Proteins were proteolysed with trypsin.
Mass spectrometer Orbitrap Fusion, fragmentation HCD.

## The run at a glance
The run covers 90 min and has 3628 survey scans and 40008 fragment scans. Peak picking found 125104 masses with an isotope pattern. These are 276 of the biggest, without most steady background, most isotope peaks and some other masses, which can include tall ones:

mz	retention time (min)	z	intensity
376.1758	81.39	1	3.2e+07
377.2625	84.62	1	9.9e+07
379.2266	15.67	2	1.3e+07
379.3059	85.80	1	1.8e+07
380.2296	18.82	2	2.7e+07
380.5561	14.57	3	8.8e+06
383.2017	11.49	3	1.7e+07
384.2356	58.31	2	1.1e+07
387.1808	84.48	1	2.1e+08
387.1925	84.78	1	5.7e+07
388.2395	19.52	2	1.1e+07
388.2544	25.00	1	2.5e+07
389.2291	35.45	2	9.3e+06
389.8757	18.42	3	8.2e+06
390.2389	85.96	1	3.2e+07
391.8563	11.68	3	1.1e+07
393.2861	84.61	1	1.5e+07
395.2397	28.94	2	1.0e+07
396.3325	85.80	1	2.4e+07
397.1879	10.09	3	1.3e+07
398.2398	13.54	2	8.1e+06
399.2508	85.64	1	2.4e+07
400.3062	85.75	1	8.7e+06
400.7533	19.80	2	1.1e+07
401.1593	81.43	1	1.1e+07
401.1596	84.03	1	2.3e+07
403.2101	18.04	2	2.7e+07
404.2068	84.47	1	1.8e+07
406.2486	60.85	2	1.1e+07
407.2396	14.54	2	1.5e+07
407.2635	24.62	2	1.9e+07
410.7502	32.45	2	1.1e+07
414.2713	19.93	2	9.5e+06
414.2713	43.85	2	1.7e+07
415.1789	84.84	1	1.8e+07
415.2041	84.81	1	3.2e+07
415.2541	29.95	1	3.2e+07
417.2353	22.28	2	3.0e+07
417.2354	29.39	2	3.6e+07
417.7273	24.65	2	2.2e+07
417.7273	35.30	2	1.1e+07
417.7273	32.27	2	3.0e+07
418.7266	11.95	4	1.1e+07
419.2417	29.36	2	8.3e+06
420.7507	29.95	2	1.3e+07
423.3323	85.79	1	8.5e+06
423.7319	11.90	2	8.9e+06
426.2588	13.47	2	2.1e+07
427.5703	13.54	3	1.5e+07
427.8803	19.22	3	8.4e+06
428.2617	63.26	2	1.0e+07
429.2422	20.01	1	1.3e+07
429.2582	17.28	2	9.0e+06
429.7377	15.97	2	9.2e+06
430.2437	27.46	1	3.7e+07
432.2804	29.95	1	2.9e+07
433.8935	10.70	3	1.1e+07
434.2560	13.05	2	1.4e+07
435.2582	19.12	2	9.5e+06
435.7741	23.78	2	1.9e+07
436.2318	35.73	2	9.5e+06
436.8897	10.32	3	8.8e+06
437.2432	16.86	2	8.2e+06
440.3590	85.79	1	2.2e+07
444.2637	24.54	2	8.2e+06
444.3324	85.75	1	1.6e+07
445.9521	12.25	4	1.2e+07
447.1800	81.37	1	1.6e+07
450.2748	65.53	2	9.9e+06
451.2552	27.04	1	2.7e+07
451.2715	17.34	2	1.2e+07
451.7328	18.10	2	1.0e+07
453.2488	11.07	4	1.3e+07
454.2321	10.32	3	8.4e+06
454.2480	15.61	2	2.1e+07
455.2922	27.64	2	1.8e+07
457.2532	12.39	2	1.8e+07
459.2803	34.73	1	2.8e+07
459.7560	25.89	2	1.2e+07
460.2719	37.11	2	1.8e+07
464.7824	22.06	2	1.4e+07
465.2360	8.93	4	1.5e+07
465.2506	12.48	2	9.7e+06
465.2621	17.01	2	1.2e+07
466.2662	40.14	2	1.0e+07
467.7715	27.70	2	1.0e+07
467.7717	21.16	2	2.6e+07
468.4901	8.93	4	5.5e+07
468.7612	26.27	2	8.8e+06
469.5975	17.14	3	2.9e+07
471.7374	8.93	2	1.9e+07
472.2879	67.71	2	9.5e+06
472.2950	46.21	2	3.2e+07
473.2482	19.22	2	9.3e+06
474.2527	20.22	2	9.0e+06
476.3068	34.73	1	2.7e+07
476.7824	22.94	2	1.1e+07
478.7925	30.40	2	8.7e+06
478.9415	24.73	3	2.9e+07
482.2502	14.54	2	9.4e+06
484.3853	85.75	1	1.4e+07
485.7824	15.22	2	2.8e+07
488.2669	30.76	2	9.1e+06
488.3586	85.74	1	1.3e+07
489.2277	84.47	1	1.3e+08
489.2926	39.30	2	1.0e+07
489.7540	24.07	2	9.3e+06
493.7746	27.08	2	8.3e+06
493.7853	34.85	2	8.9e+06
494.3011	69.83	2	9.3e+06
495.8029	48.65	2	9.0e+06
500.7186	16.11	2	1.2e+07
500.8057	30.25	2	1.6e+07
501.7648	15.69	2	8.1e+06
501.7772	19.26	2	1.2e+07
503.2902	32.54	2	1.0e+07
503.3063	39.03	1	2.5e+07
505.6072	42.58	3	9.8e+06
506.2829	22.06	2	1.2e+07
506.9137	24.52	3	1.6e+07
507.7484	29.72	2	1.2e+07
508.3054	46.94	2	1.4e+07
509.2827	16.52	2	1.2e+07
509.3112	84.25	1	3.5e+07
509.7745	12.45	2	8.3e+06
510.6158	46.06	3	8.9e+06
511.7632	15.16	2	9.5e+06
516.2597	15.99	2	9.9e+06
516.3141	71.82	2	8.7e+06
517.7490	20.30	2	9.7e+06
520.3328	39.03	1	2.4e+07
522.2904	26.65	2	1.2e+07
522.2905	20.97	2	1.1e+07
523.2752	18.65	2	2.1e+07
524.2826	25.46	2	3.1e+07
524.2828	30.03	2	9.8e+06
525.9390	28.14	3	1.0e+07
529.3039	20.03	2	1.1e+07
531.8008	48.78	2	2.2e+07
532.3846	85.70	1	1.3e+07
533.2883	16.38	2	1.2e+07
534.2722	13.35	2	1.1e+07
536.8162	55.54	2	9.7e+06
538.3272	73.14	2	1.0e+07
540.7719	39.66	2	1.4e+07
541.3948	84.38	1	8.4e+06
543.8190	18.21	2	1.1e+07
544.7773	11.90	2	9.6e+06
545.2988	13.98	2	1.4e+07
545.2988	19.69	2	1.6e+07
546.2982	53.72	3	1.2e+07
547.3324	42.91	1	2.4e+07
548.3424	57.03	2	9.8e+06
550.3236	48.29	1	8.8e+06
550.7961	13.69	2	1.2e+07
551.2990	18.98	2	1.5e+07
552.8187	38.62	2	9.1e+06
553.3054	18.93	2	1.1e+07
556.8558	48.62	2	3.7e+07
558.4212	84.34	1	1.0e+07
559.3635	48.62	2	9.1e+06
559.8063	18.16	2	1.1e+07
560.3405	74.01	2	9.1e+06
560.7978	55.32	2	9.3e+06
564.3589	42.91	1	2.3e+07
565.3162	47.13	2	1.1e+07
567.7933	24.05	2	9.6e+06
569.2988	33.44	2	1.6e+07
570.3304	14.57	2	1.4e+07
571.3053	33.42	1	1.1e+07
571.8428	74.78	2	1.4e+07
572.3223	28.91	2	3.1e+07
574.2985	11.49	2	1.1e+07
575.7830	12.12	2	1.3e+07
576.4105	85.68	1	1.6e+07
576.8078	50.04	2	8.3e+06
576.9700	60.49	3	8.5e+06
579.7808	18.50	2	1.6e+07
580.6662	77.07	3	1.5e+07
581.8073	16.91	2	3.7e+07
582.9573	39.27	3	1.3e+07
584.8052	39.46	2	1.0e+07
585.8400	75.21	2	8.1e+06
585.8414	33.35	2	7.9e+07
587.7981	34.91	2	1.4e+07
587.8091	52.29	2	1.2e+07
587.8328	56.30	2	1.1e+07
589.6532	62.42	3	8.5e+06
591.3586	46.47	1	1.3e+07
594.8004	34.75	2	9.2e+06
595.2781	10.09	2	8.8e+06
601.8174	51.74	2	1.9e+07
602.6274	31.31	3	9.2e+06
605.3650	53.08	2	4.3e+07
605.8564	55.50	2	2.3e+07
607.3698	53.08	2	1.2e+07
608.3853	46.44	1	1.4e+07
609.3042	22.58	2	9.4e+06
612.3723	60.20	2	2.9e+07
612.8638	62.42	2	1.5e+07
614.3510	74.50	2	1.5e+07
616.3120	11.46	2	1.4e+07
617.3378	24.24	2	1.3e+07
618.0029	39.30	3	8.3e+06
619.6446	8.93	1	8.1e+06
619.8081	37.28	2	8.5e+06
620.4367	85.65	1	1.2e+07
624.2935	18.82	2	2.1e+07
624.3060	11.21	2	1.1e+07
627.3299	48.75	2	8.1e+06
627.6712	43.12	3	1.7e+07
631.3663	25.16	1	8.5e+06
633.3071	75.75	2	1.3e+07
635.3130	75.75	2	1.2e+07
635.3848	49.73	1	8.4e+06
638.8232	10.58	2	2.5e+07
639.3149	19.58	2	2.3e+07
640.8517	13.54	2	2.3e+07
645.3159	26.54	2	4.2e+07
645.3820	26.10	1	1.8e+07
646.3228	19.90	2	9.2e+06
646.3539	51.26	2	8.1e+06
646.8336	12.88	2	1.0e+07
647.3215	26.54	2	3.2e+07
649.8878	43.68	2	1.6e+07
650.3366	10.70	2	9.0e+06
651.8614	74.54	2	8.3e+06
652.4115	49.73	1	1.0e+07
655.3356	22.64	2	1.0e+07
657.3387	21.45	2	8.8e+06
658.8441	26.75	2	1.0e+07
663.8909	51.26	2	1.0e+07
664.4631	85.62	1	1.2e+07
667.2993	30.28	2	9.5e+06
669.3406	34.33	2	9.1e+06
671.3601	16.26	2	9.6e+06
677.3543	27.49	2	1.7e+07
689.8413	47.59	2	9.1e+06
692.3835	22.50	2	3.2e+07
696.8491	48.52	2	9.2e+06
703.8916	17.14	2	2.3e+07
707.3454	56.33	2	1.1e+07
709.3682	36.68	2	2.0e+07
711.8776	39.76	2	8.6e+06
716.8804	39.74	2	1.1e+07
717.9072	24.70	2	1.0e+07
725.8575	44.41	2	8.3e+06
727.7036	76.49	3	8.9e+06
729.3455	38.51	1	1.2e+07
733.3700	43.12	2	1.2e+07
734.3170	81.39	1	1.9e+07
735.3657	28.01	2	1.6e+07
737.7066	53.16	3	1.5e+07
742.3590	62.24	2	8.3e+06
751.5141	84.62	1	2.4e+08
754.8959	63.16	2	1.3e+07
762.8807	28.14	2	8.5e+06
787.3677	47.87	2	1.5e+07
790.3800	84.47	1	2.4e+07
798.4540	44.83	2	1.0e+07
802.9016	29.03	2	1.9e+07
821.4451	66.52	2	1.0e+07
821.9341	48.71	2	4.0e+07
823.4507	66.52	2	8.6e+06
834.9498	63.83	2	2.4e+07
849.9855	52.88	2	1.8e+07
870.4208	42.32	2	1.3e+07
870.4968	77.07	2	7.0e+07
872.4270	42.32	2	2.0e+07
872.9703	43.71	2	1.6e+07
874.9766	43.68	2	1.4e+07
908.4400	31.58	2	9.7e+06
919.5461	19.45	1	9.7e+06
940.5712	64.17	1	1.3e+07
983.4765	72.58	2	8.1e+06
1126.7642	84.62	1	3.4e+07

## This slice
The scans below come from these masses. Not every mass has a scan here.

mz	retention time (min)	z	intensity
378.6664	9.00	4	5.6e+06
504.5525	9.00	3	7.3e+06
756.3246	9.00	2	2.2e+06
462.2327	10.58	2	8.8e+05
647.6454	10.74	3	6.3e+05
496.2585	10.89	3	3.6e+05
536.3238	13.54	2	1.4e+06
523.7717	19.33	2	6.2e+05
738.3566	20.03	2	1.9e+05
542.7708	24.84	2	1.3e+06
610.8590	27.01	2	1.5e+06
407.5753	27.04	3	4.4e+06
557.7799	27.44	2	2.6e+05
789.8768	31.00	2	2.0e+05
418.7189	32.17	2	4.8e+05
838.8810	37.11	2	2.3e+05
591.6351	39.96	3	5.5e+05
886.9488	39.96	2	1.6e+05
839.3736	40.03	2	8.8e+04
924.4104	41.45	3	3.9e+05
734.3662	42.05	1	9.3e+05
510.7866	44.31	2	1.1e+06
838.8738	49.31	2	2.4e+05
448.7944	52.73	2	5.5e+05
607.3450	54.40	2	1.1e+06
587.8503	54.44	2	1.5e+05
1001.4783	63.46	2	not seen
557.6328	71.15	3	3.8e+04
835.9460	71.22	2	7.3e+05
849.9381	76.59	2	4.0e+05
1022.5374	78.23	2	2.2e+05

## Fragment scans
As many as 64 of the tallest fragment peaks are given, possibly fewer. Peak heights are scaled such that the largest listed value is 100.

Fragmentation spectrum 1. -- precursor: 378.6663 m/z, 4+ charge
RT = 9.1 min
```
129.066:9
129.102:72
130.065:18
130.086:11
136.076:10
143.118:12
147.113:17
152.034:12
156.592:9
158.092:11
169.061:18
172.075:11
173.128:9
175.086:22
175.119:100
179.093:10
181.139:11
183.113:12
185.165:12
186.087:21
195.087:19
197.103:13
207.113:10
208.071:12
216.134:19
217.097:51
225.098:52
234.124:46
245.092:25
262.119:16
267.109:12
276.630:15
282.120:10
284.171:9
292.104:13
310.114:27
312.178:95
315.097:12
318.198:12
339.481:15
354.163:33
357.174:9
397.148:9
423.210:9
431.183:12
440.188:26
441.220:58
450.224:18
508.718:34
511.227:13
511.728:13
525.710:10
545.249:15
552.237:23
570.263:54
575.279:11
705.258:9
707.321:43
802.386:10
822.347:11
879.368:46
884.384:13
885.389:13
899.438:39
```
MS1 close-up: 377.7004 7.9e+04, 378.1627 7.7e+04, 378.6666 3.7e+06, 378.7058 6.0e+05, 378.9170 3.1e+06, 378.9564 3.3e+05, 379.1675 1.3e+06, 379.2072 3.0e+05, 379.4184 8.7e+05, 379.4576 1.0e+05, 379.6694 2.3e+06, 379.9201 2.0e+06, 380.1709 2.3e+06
Sequence: FNFSHGDHEEHR
Posterior probability: 99%
Peak identities: 175.119 y1 | 312.178 y2 | 441.220 y3 | 570.263 y4 | 225.098 SH internal | 234.124 a2 | 879.368 y7 | 707.321 y5 | 508.718 y8^2+ | 354.163 y5^2+ | 310.114 HGD internal | 440.188 y7^2+ | 245.092 b2-17 | 552.237 y9^2+ | 195.087 HG internal | 262.119 b2 | 339.481 y8^3+ | 276.630 y4-18^2+ | 197.103 SH-28 internal | 267.109 HE internal | 431.183 y7-18^2+ | 822.347 y6 | 158.092 y1-17 | 282.120 SHG internal | 156.592 y2^2+ | 423.210 y3-18 | 397.148 SHGD internal

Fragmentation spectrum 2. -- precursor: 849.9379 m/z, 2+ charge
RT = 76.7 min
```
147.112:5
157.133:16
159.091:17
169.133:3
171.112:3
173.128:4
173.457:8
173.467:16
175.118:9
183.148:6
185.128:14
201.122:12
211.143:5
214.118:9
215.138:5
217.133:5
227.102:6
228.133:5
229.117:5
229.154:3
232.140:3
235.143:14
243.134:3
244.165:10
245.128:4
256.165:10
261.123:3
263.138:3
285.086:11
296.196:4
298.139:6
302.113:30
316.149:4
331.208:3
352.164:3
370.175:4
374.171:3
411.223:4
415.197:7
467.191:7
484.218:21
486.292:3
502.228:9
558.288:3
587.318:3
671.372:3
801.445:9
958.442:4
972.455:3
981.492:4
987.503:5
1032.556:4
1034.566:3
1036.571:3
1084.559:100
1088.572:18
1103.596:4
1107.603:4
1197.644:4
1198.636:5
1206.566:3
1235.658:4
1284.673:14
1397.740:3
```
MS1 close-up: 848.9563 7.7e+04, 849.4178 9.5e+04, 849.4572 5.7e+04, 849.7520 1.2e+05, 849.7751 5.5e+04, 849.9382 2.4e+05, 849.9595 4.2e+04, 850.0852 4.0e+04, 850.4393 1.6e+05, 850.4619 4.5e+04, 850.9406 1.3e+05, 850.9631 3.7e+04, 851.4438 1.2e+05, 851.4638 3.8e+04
Sequence: WDISIPADLVEEVGR
Posterior probability: 99%
Peak identities: 1084.559 y10 | 302.113 b2 | 484.218 b4-18 | 159.091 imm. W | 1284.673 y12 | 201.122 IS internal | 801.445 y7 | 175.118 y1 | 502.228 b4 | 415.197 b3 | 183.148 IP-28 internal | 298.139 DIS-18 internal | 229.117 DI internal | 211.143 IP internal | 987.503 y9 | 173.128 IS-28 internal | 1197.644 y11 | 316.149 DIS internal | 331.208 y3 | 232.140 y2

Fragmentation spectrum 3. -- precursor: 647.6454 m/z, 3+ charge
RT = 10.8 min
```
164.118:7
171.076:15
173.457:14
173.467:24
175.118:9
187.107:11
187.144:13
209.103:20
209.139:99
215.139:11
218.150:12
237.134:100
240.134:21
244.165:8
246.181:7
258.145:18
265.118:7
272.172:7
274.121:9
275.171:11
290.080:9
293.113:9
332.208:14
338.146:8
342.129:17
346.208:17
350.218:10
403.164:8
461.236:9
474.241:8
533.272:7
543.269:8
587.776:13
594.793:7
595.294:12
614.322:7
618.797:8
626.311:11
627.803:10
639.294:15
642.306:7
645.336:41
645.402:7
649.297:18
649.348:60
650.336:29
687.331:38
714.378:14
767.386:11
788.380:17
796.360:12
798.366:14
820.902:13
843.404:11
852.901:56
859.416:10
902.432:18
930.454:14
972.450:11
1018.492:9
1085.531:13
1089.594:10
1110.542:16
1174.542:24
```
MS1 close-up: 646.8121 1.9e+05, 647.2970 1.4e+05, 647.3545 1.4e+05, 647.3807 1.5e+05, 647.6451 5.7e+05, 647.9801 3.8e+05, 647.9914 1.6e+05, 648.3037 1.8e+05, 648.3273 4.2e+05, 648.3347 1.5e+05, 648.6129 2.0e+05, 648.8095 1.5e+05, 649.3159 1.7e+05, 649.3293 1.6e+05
Sequence: HVLC[Carbamidomethyl]EKPM[Oxidation]AATPEDAQK
Posterior probability: 99%
Peak identities: 237.134 b2 | 209.139 a2 | 852.901 y15^2+ | 687.331 y6 | 1174.542 y11 | 258.145 y2-17 | 902.432 y16^2+ | 346.208 y3 | 342.129 PED internal | 788.380 y7 | 1110.542 y11-64 | 639.294 b5 | 332.208 b3-18 | 930.454 y9 | 798.366 b14^2+ | 820.902 y15-64^2+ | 587.776 y11^2+ | 796.360 y14^2+ | 767.386 b6 | 275.171 y2 | 626.311 precursor-64^3+ | 350.218 b3 | 859.416 y8 | 627.803 b11^2+ | 274.121 LC[Carbamidomethyl] internal | 290.080 C[Carbamidomethyl]E internal | 461.236 y4 | 403.164 LC[Carbamidomethyl]E internal | 618.797 b11-18^2+

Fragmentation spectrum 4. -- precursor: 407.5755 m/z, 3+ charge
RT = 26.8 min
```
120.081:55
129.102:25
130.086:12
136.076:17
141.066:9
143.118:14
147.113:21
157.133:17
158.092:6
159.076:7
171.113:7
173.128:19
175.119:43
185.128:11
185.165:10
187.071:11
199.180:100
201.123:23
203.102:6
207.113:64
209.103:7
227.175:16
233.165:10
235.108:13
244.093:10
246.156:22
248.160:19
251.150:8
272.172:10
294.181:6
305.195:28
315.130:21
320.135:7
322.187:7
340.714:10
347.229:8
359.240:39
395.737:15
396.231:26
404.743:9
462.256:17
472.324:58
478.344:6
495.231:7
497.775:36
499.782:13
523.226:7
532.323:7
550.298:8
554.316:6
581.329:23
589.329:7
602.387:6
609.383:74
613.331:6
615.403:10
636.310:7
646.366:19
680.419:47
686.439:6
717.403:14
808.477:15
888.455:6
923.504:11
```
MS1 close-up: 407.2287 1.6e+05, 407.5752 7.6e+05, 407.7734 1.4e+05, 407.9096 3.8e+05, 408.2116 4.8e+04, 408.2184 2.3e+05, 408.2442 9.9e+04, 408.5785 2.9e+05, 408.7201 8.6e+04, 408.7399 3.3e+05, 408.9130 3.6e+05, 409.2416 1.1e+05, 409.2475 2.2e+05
Sequence: IIADQAHLLAR
Posterior probability: 99%
Peak identities: 199.180 a2 | 609.383 y5 | 472.324 y4 | 680.419 y6 | 175.119 y1 | 359.240 y3 | 497.775 y9^2+ | 305.195 y5^2+ | 396.231 y7-17^2+ | 246.156 y2 | 315.130 ADQ internal | 157.133 IA-28 internal | 462.256 y8^2+ | 227.175 b2 | 808.477 y7 | 923.504 y8 | 187.071 AD internal | 185.128 IA internal | 340.714 y6^2+ | 244.093 DQ internal | 404.743 y7^2+ | 251.150 HL internal | 159.076 AD-28 internal | 322.187 AHL internal | 209.103 AH internal | 158.092 y1-17 | 554.316 y10^2+

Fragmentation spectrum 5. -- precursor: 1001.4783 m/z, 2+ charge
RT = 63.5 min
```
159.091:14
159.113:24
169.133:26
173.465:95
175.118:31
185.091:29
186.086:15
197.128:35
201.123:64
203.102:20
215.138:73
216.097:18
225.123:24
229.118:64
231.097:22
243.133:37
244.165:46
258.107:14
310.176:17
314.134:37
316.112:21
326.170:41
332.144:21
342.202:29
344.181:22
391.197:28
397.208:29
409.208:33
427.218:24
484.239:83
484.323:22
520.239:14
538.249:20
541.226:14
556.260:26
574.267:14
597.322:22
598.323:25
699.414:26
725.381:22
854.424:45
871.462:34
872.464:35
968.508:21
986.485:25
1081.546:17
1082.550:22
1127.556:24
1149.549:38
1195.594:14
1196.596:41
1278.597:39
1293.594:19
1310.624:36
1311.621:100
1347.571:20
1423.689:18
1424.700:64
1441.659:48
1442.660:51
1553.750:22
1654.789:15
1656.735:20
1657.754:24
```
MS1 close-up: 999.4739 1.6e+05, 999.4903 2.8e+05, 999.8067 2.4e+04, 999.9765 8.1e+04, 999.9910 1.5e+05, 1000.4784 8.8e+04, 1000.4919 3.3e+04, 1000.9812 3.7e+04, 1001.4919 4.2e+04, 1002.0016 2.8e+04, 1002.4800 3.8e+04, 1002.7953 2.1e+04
Sequence: ELLSFYDFDGDNTPVIR picked at isotope +1
Posterior probability: 75%
Peak identities: 215.138 a2 | 243.133 b2 | 872.464 y8 iso1 | 871.462 y8 | 175.118 y1 | 699.414 y6 | 986.485 y9 | 225.123 b2-18 | 484.323 y4

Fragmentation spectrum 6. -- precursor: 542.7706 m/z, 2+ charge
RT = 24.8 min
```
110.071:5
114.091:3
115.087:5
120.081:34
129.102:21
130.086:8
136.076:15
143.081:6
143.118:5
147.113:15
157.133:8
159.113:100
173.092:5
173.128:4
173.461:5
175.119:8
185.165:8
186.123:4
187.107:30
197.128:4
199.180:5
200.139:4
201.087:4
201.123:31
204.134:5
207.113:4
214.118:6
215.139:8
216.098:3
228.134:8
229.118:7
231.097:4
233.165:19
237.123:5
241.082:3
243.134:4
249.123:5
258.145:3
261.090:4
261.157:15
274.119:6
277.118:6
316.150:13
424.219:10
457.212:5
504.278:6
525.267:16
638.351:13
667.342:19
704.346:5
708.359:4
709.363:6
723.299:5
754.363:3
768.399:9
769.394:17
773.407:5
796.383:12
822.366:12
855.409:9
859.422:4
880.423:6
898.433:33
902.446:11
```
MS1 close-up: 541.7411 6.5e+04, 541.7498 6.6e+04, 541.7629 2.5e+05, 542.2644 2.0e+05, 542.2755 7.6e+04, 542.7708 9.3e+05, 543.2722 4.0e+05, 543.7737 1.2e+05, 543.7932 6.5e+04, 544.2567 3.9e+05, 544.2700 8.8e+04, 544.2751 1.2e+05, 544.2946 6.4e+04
Sequence: SVEMLTYNK
Posterior probability: 99%
Peak identities: 159.113 a2 | 898.433 y7 | 201.123 VE-28 internal | 187.107 b2 | 129.102 y1-18 | 769.394 y6 | 525.267 y4 | 136.076 imm. Y | 261.157 y2 | 147.113 y1 | 638.351 y5 | 316.150 b3 | 424.219 y3 | 130.086 y1-17 | 215.139 LT internal | 229.118 VE internal | 880.423 y7-18 | 197.128 LT-18 internal | 261.090 EM internal

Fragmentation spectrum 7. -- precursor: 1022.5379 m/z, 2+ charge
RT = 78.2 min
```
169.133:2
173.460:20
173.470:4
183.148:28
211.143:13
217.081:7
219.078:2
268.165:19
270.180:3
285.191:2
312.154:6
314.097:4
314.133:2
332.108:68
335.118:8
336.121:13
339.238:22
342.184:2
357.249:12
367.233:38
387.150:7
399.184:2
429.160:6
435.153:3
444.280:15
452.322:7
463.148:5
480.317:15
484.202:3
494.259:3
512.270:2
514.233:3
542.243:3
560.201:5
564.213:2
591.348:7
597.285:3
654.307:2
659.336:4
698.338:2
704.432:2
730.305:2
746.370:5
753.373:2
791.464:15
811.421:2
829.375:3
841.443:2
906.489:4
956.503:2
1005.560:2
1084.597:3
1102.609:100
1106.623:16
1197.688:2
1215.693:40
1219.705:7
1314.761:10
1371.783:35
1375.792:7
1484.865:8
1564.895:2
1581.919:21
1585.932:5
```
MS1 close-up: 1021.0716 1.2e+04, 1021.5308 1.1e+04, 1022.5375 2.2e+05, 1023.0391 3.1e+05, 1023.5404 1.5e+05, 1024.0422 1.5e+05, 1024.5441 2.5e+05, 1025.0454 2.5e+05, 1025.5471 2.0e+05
Sequence: TDDMPIGVIPVDSLFSPIK
Posterior probability: 99%
Peak identities: 1102.609 y10 | 332.108 b3 | 1215.693 y11 | 367.233 PIGV internal | 1371.783 y13 | 183.148 PI-28 internal | 339.238 y3-18 | 1581.919 y15 | 268.165 PIG internal | 444.280 y4 | 480.317 PIGVI internal | 791.464 y7 | 211.143 PI internal | 357.249 y3 | 1314.761 y12 | 1484.865 y14 | 591.348 y5 | 217.081 b2 | 312.154 PVD internal | 463.148 b4 | 560.201 b5 | 906.489 y8 | 314.097 b3-18 | 659.336 PVDSLF internal | 270.180 IGV internal | 829.375 b8 | 1084.597 y10-18 | 435.153 a4 | 512.270 PVDSL internal | 342.184 MPI internal | 730.305 b7 | 704.432 y6 | 1197.688 y11-18 | 1005.560 y9 | 1564.895 y15-17 | 399.184 PVDS internal

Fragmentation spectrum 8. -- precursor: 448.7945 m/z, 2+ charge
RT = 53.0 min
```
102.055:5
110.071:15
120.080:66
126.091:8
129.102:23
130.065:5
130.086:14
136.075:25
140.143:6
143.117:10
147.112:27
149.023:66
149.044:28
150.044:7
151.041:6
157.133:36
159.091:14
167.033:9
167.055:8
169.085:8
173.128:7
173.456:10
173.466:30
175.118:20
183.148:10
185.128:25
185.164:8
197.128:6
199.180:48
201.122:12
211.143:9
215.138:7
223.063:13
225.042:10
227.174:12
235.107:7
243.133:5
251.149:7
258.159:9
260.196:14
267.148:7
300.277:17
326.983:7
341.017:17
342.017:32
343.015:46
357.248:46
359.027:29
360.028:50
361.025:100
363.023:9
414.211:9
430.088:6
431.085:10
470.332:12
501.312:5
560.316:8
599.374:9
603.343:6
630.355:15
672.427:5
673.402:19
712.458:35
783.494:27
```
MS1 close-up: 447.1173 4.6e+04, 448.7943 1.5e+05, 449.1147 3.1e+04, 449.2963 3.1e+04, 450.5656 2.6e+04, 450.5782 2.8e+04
Sequence: IALELPLK
Posterior probability: 98%
Peak identities: 357.248 y3 | 157.133 a2 | 712.458 y6 | 147.112 y1 | 783.494 y7 | 185.128 b2 | 129.102 y1-18 | 130.086 y1-17 | 260.196 y2 | 470.332 y4 | 599.374 y5 | 102.055 imm. E

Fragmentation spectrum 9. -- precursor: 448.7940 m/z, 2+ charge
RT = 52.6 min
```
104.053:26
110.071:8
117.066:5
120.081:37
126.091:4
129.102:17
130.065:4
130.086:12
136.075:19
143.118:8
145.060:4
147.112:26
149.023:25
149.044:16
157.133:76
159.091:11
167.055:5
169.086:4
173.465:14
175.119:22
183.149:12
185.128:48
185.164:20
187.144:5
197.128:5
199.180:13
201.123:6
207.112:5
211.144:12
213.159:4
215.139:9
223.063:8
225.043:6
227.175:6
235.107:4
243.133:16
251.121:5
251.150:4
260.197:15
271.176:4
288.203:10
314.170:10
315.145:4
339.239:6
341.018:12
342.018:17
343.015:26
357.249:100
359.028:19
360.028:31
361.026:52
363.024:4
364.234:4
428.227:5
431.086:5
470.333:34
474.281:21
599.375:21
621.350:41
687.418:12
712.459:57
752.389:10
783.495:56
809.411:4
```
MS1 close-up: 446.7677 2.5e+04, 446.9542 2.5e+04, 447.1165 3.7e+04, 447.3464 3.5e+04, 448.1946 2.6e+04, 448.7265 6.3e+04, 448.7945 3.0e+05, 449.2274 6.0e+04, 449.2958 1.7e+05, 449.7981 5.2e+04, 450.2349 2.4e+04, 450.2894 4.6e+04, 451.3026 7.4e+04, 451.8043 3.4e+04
Same precursor as scan 8 and at about the same time. The peaks in common include scan 8's b2, y1, y2, y3, y4, y5, y6 and y7.
Sequence: IALELPLK
Posterior probability: 99%
Peak identities: 357.249 y3 | 157.133 a2 | 712.459 y6 | 783.495 y7 | 185.128 b2 | 470.333 y4 | 147.112 y1 | 599.375 y5 | 129.102 y1-18 | 260.197 y2 | 130.086 y1-17 | 314.170 ALE internal | 339.239 y3-18

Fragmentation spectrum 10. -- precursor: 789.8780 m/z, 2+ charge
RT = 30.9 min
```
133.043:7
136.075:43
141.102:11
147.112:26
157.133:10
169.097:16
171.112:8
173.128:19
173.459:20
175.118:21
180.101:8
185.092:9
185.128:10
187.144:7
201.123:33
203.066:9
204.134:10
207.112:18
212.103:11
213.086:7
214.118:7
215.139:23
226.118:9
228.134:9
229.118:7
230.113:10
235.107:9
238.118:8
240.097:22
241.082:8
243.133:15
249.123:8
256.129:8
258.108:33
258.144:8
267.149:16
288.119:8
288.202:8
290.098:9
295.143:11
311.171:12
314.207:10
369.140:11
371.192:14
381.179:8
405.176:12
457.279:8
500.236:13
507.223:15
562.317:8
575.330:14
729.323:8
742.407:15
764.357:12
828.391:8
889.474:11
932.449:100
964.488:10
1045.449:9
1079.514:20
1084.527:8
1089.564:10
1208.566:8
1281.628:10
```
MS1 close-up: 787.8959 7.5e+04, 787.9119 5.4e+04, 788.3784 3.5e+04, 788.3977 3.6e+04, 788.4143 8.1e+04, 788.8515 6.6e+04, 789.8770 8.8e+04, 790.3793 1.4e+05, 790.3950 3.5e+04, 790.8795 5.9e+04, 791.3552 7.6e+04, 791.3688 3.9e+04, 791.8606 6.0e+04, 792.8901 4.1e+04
Sequence: LEQEFPAGTVC[Carbamidomethyl]EAK
Posterior probability: 99%
Peak identities: 932.449 y9 | 201.123 y2-17 | 147.112 y1 | 215.139 a2 | 1079.514 y10 | 507.223 y4 | 243.133 b2 | 371.192 b3 | 500.236 b4 | 405.176 QEF internal | 764.357 y7 | 212.103 AGT-18 internal | 230.113 AGT internal | 226.118 PAG internal | 258.144 GTV internal | 1208.566 y11 | 133.043 imm. C(cam)

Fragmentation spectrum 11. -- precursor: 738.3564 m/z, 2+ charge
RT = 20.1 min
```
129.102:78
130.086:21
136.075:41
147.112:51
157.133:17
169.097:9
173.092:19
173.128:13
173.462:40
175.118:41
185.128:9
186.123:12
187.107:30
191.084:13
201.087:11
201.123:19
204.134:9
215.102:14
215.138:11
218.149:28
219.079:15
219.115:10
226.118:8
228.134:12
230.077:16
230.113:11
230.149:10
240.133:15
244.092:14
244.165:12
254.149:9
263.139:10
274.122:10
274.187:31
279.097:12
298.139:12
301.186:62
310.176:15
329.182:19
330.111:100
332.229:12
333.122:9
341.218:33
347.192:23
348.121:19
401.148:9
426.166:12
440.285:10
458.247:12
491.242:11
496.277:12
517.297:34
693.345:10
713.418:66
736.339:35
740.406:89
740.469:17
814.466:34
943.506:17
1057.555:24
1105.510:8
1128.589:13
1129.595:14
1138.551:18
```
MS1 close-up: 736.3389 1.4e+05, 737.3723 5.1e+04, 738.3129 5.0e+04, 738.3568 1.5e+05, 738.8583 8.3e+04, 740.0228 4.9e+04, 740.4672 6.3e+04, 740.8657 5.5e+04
Sequence: EAM[Oxidation]ANETPVGLEAK
Posterior probability: 99%
Peak identities: 330.111 b3-18 | 129.102 y1-18 | 713.418 y7 | 147.112 y1 | 814.466 y8 | 517.297 y5 | 218.149 y2 | 1057.555 y10 | 347.192 y3 | 130.086 y1-17 | 201.123 y2-17 | 173.092 a2 | 329.182 y3-18 | 348.121 b3 | 943.506 y9 | 1129.595 y11 iso1 | 1128.589 y11 | 496.277 PVGLE internal | 201.087 b2 | 333.122 M[Oxidation]AN internal | 254.149 PVG internal | 401.148 b4-18

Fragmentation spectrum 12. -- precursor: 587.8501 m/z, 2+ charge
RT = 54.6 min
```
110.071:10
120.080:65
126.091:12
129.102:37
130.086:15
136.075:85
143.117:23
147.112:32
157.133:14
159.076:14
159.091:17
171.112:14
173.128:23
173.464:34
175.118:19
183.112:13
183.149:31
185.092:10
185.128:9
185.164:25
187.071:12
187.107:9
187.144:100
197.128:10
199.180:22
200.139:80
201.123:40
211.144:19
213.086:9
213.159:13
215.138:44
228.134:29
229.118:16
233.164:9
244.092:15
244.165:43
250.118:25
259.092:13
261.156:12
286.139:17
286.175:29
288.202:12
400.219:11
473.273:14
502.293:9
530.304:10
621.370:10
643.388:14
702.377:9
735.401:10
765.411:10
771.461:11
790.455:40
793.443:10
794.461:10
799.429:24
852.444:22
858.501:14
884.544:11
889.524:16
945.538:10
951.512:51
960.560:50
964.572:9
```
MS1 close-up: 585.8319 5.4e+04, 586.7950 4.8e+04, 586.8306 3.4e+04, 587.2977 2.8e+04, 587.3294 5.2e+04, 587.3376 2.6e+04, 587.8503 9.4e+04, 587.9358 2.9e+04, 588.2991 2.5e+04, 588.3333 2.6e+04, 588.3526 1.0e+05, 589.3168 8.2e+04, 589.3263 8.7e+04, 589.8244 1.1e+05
Sequence: TIAVFINQIR
Posterior probability: 99%
Peak identities: 187.144 a2 | 120.080 imm. F | 960.560 y8 | 215.138 b2 | 790.455 y6 | 286.175 b3 | 175.118 y1 | 889.524 y7 | 643.388 y5 | 288.202 y2 | 530.304 y4 | 197.128 b2-18

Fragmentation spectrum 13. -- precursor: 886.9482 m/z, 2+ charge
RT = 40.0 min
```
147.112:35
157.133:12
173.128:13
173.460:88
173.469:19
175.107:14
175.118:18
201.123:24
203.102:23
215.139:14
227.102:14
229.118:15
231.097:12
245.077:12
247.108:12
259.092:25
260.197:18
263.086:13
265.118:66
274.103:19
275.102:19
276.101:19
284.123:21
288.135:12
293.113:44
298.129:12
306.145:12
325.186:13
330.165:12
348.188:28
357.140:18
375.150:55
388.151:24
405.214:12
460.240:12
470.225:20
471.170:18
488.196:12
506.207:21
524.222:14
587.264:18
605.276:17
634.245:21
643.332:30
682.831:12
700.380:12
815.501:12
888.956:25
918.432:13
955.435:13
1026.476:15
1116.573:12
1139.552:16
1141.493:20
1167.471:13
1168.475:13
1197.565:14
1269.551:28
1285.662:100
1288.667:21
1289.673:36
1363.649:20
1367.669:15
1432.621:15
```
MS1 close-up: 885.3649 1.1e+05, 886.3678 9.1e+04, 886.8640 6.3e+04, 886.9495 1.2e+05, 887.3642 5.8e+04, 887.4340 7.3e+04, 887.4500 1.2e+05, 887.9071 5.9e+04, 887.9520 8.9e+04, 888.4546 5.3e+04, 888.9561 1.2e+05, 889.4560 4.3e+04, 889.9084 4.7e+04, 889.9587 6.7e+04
Sequence: TTGDLPEEDKLNEALK
Posterior probability: 90%
Peak identities: 1285.662 y11 | 375.150 b4 | 147.112 y1 | 643.332 y11^2+ | 203.102 b2 | 470.225 b5-18 | 274.103 TGD internal | 260.197 y2 | 471.170 PEED internal | 357.140 b4-18 | 175.107 a2 | 815.501 y7

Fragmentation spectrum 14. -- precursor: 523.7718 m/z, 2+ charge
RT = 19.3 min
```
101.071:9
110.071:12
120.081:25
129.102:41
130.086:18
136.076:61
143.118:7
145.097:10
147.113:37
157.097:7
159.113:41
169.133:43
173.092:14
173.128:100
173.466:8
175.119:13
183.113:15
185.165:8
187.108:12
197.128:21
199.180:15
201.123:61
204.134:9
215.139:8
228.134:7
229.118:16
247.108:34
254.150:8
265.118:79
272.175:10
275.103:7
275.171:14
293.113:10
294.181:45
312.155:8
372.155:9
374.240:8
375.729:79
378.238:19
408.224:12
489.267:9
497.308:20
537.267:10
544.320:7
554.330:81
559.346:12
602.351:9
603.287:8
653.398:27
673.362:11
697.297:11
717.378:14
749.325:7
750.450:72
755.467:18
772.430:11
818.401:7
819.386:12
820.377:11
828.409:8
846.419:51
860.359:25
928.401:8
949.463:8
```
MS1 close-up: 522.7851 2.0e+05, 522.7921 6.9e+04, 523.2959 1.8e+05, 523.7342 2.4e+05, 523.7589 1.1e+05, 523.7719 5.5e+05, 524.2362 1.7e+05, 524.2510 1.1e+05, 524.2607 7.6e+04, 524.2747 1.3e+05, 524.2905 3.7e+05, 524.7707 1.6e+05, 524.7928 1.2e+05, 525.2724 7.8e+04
Sequence: TVEDIDVAGK
Posterior probability: 99%
Peak identities: 173.128 a2 | 201.123 b2 | 846.419 y8 | 129.102 y1-18 | 147.113 y1 | 130.086 y1-17 | 183.113 b2-18 | 275.171 y3 | 717.378 y7 | 187.108 y2-17 | 204.134 y2 | 602.351 y6 | 489.267 y5 | 312.155 b3-18 | 828.409 y8-18 | 374.240 y4 | 228.134 VAG internal

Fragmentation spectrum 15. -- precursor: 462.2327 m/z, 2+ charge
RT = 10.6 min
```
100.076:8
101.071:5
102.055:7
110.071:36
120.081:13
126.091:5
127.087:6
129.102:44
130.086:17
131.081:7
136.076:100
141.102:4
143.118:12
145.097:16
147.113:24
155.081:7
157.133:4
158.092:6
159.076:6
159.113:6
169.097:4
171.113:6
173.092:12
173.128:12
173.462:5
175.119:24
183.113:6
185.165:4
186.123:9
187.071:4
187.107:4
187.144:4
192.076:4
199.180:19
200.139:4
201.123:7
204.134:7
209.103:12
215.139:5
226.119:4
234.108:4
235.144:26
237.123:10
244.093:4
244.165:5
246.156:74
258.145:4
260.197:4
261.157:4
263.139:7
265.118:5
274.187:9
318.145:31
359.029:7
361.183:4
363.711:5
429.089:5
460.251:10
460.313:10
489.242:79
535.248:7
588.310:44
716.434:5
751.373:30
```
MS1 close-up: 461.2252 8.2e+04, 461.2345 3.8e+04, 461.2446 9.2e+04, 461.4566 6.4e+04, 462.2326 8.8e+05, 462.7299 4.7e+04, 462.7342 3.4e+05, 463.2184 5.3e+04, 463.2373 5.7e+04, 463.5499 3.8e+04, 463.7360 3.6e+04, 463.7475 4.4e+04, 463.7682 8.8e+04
Sequence: ATYVGADAR
Posterior probability: 99%
Peak identities: 136.076 imm. Y | 489.242 y5 | 246.156 y2 | 588.310 y6 | 318.145 b3-18 | 751.373 y7 | 235.144 YV-28 internal | 175.119 y1 | 145.097 a2 | 173.092 b2 | 237.123 TY-28 internal | 155.081 b2-18 | 263.139 YV internal | 159.076 AD-28 internal | 158.092 y1-17 | 265.118 TY internal | 361.183 y3 | 244.093 GAD internal | 187.071 AD internal

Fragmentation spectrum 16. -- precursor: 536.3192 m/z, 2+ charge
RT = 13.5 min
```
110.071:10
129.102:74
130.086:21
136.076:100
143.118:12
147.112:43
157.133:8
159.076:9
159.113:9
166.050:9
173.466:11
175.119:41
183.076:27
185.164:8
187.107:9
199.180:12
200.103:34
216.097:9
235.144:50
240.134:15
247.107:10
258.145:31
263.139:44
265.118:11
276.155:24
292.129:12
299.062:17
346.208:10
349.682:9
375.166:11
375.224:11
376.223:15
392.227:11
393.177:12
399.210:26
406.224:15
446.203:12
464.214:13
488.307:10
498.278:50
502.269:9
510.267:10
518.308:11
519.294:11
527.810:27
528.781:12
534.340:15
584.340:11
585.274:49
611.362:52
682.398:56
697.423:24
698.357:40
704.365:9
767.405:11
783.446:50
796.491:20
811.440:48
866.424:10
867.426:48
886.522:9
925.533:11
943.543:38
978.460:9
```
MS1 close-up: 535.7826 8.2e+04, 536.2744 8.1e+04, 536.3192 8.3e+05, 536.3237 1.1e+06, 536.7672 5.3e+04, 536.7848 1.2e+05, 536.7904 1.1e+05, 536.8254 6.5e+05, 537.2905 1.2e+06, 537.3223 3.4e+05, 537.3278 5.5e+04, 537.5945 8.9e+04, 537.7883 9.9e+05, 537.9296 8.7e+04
Sequence: none found

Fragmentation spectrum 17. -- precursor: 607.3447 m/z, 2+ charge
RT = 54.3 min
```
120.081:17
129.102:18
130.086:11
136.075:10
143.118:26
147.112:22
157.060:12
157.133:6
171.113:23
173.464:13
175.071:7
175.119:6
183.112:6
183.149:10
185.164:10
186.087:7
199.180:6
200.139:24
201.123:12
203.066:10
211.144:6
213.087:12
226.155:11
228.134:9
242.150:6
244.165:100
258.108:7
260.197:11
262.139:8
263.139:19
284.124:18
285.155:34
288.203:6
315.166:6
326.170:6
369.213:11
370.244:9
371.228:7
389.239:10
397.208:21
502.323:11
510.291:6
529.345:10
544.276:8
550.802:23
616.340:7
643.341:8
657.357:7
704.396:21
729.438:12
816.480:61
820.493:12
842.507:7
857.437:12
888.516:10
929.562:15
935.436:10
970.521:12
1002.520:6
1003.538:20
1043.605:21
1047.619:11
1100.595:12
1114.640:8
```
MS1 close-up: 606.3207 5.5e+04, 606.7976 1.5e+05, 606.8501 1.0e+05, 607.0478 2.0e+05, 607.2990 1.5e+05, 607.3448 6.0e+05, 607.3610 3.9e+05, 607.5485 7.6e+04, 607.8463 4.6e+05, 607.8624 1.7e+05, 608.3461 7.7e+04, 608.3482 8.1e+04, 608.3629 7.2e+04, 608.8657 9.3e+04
Sequence: LPDAIFVVDPK
Posterior probability: 65%
Alternatives: IPDAIFVVDPK (confidence 35%)
Peak identities, taking the likeliest candidate: 244.165 y2 | 550.802 y10^2+ | 147.112 y1 | 704.396 y6 | 397.208 b4 | 1003.538 y9 | 284.124 PDA internal | 129.102 y1-18 | 120.081 imm. F | 1100.595 y10 | 970.521 b9 | 226.155 y2-18 | 369.213 a4 | 130.086 y1-17 | 183.149 a2 | 888.516 y8 | 643.341 PDAIFV internal | 544.276 PDAIF internal | 657.357 b6 | 211.144 b2 | 510.291 b5 | 326.170 b3

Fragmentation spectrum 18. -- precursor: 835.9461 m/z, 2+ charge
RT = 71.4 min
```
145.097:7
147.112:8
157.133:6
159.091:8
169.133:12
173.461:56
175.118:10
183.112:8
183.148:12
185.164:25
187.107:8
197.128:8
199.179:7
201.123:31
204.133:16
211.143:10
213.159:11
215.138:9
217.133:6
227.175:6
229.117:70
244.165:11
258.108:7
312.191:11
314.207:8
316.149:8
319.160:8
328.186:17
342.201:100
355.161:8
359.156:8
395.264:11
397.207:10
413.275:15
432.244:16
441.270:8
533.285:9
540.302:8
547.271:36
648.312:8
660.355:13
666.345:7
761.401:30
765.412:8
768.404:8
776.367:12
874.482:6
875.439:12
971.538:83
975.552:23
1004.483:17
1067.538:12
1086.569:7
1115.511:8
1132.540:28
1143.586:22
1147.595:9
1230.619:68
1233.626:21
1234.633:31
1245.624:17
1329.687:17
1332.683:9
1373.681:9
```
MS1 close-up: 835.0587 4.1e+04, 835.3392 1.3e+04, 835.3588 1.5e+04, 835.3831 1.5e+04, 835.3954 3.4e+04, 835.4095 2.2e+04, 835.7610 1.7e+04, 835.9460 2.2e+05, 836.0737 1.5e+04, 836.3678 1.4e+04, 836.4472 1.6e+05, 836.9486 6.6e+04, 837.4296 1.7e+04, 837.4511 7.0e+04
Sequence: IDLVSGDPITIDLDGK
Posterior probability: 99%
Peak identities: 342.201 b3 | 971.538 y9 | 229.117 b2 | 1230.619 y12 | 547.271 y5 | 201.123 a2 | 761.401 y7 | 185.164 LV-28 internal | 1143.586 y11 | 1329.687 y13 | 328.186 DLV internal | 432.244 y4 | 204.133 y2 | 413.275 a4 | 660.355 y6 | 183.148 PI-28 internal | 312.191 PIT internal | 213.159 LV internal | 211.143 PI internal | 215.138 IT internal | 314.207 a3 | 197.128 IT-18 internal | 540.302 PITID internal | 441.270 b4 | 187.107 y2-17 | 147.112 y1 | 319.160 y3 | 359.156 VSGD internal | 1086.569 y10 | 874.482 y8

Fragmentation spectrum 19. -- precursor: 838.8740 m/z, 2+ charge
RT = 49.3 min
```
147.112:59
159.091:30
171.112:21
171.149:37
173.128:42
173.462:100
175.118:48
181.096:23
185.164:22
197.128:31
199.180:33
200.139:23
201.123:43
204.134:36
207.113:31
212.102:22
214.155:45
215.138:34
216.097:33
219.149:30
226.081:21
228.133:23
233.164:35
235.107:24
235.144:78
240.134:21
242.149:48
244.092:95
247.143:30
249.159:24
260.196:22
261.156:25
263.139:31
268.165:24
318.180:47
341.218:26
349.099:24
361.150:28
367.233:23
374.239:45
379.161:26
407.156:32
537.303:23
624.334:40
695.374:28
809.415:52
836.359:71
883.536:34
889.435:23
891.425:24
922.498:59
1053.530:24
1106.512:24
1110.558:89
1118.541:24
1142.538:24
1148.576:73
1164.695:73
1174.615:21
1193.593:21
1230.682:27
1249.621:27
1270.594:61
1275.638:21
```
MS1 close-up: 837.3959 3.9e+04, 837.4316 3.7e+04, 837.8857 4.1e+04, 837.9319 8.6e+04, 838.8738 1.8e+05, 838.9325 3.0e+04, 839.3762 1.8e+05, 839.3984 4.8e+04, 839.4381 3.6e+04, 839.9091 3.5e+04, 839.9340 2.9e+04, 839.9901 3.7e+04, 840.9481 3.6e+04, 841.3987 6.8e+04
Sequence: GDAYC[Carbamidomethyl]GMLNASYNLK
Posterior probability: 99%
Peak identities: 244.092 b3 | 1110.558 y10 | 1270.594 y11 | 147.112 y1 | 922.498 y8 | 809.415 y7 | 374.239 y3 | 624.334 y5 | 216.097 a3 | 407.156 b4 | 695.374 y6 | 379.161 a4 | 349.099 C[Carbamidomethyl]GM internal | 1053.530 y9 | 537.303 y4 | 260.196 y2 | 226.081 b3-18

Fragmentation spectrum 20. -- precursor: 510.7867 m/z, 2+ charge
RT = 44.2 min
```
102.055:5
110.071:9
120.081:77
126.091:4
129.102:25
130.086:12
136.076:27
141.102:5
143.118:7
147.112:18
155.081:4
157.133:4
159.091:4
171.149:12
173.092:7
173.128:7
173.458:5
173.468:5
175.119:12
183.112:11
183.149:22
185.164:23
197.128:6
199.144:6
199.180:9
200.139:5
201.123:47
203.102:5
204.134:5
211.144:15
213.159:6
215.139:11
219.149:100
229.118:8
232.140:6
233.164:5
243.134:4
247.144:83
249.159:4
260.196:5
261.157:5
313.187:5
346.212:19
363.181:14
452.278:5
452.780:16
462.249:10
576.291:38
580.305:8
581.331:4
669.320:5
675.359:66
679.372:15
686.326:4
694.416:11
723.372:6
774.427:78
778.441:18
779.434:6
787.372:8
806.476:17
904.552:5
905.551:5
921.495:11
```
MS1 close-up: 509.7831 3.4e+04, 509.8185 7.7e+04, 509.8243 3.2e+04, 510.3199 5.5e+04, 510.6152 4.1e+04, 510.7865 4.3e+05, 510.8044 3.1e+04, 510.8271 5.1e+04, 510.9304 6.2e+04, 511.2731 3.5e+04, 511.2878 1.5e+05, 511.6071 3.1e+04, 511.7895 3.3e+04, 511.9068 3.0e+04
Sequence: VFVVNVMGR
Posterior probability: 99%
Peak identities: 219.149 a2 | 247.144 b2 | 774.427 y7 | 120.081 imm. F | 675.359 y6 | 576.291 y5 | 346.212 b3 | 363.181 y3 | 175.119 y1 | 171.149 VV-28 internal | 921.495 y8 | 462.249 y4 | 232.140 y2 | 199.144 VV internal | 313.187 VVN internal

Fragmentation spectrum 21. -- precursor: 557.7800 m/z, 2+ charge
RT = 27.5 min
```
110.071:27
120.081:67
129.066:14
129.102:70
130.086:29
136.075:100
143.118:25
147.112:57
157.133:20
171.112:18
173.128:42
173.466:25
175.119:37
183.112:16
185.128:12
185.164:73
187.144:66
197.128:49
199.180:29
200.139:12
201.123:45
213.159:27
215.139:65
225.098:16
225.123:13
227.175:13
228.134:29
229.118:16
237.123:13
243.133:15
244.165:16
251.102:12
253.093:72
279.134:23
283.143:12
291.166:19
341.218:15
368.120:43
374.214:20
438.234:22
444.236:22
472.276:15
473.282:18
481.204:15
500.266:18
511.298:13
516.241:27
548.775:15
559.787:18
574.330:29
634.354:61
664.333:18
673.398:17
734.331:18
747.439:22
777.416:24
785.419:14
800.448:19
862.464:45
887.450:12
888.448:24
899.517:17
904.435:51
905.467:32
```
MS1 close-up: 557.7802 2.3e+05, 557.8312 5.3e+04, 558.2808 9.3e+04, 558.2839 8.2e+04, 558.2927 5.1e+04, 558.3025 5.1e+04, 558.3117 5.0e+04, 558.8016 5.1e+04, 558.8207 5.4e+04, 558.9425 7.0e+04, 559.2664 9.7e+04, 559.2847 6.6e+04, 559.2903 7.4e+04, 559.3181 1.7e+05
Sequence: DHDIPVFGSK
Posterior probability: 99%
Peak identities: 253.093 b2 | 129.102 y1-18 | 120.081 imm. F | 634.354 y6 | 147.112 y1 | 862.464 y8 | 368.120 b3 | 130.086 y1-17 | 110.071 imm. H | 438.234 y4 | 747.439 y7 | 291.166 y3 | 500.266 y9^2+ | 225.098 a2 | 481.204 b4 | 548.775 precursor-18^2+

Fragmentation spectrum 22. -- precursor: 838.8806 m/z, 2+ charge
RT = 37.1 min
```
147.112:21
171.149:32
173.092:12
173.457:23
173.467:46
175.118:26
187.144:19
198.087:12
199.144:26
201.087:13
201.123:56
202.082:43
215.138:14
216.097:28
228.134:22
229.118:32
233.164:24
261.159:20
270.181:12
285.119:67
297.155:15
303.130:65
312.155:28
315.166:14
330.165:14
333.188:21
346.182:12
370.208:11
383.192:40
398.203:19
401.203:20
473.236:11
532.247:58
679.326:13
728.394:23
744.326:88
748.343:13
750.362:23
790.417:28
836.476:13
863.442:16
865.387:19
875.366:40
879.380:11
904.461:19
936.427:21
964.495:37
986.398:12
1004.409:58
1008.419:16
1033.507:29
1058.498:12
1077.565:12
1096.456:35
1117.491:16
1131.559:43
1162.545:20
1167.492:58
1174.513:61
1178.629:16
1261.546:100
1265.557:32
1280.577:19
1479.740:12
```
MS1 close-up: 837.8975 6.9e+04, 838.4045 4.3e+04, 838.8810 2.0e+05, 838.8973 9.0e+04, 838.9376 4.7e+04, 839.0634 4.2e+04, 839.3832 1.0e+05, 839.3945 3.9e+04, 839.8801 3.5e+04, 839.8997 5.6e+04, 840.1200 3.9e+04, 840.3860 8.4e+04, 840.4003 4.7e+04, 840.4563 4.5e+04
Sequence: SNTISGIEMPDGENGR
Posterior probability: 99%
Peak identities: 1261.546 y12 | 744.326 y7 | 285.119 b3-18 | 303.130 b3 | 1174.513 y11 | 1004.409 y9 | 532.247 y5 | 202.082 b2 | 875.366 y8 | 175.118 y1 | 398.203 b4-18 | 1117.491 y10 | 346.182 y3 | 986.398 y9-18

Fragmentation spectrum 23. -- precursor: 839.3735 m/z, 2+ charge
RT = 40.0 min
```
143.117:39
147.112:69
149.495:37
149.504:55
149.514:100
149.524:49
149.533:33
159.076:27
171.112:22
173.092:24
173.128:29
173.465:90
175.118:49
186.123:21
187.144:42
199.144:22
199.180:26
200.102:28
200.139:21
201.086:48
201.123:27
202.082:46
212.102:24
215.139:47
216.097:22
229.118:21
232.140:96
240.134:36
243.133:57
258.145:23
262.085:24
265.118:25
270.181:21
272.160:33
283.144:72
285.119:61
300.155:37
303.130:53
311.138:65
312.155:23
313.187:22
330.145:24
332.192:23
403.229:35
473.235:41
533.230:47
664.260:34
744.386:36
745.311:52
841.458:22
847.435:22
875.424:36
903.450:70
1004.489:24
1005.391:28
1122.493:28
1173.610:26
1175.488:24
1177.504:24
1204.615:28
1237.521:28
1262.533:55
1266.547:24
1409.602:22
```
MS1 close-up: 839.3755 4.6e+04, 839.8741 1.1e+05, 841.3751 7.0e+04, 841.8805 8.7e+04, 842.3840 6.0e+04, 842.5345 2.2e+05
Compared with scan 22, the neutral mass is about 0.99 Da heavier. The peaks in common include scan 22's b2, b3 and y1. Moved by the same mass: that scan's y5 to 533.230, y7 to 745.311, y9 to 1005.391, y11 to 1175.488, y12 to 1262.533.
Sequence: SNTISGIEMPDGEN[Deamidated]GR
Posterior probability: 98%
Peak identities: 232.140 y2 | 285.119 b3-18 | 1262.533 y12 | 303.130 b3 | 745.311 y7 | 175.118 y1 | 533.230 y5 | 202.082 b2 | 300.155 GIE internal | 240.134 ISG-18 internal | 1005.391 y9 | 1175.488 y11 | 258.145 ISG internal

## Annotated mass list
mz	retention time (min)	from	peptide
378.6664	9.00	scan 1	FNFSHGDHEEHR
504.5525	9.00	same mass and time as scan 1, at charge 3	FNFSHGDHEEHR
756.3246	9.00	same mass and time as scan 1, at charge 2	FNFSHGDHEEHR
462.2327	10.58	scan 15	ATYVGADAR
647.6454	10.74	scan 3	HVLC[Carbamidomethyl]EKPM[Oxidation]AATPEDAQK
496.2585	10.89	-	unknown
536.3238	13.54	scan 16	unknown
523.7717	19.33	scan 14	TVEDIDVAGK
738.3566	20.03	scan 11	EAM[Oxidation]ANETPVGLEAK
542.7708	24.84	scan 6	SVEMLTYNK
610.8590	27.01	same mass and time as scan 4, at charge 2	IIADQAHLLAR
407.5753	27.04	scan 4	IIADQAHLLAR
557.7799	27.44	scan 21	DHDIPVFGSK
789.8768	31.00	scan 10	LEQEFPAGTVC[Carbamidomethyl]EAK
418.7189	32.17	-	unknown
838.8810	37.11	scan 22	SNTISGIEMPDGENGR
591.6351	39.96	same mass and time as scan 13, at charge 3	TTGDLPEEDKLNEALK
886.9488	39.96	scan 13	TTGDLPEEDKLNEALK
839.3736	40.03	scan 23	SNTISGIEMPDGEN[Deamidated]GR
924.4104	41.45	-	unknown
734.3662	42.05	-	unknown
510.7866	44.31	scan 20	VFVVNVMGR
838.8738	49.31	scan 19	GDAYC[Carbamidomethyl]GMLNASYNLK
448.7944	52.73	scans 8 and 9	IALELPLK
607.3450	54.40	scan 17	LPDAIFVVDPK (I or L uncertain)
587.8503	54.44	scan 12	TIAVFINQIR
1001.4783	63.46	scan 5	ELLSFYDFDGDNTPVIR picked at isotope +1 (uncertain)
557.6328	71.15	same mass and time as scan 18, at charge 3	IDLVSGDPITIDLDGK
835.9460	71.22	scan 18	IDLVSGDPITIDLDGK
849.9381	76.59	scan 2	WDISIPADLVEEVGR
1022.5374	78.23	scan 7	TDDMPIGVIPVDSLFSPIK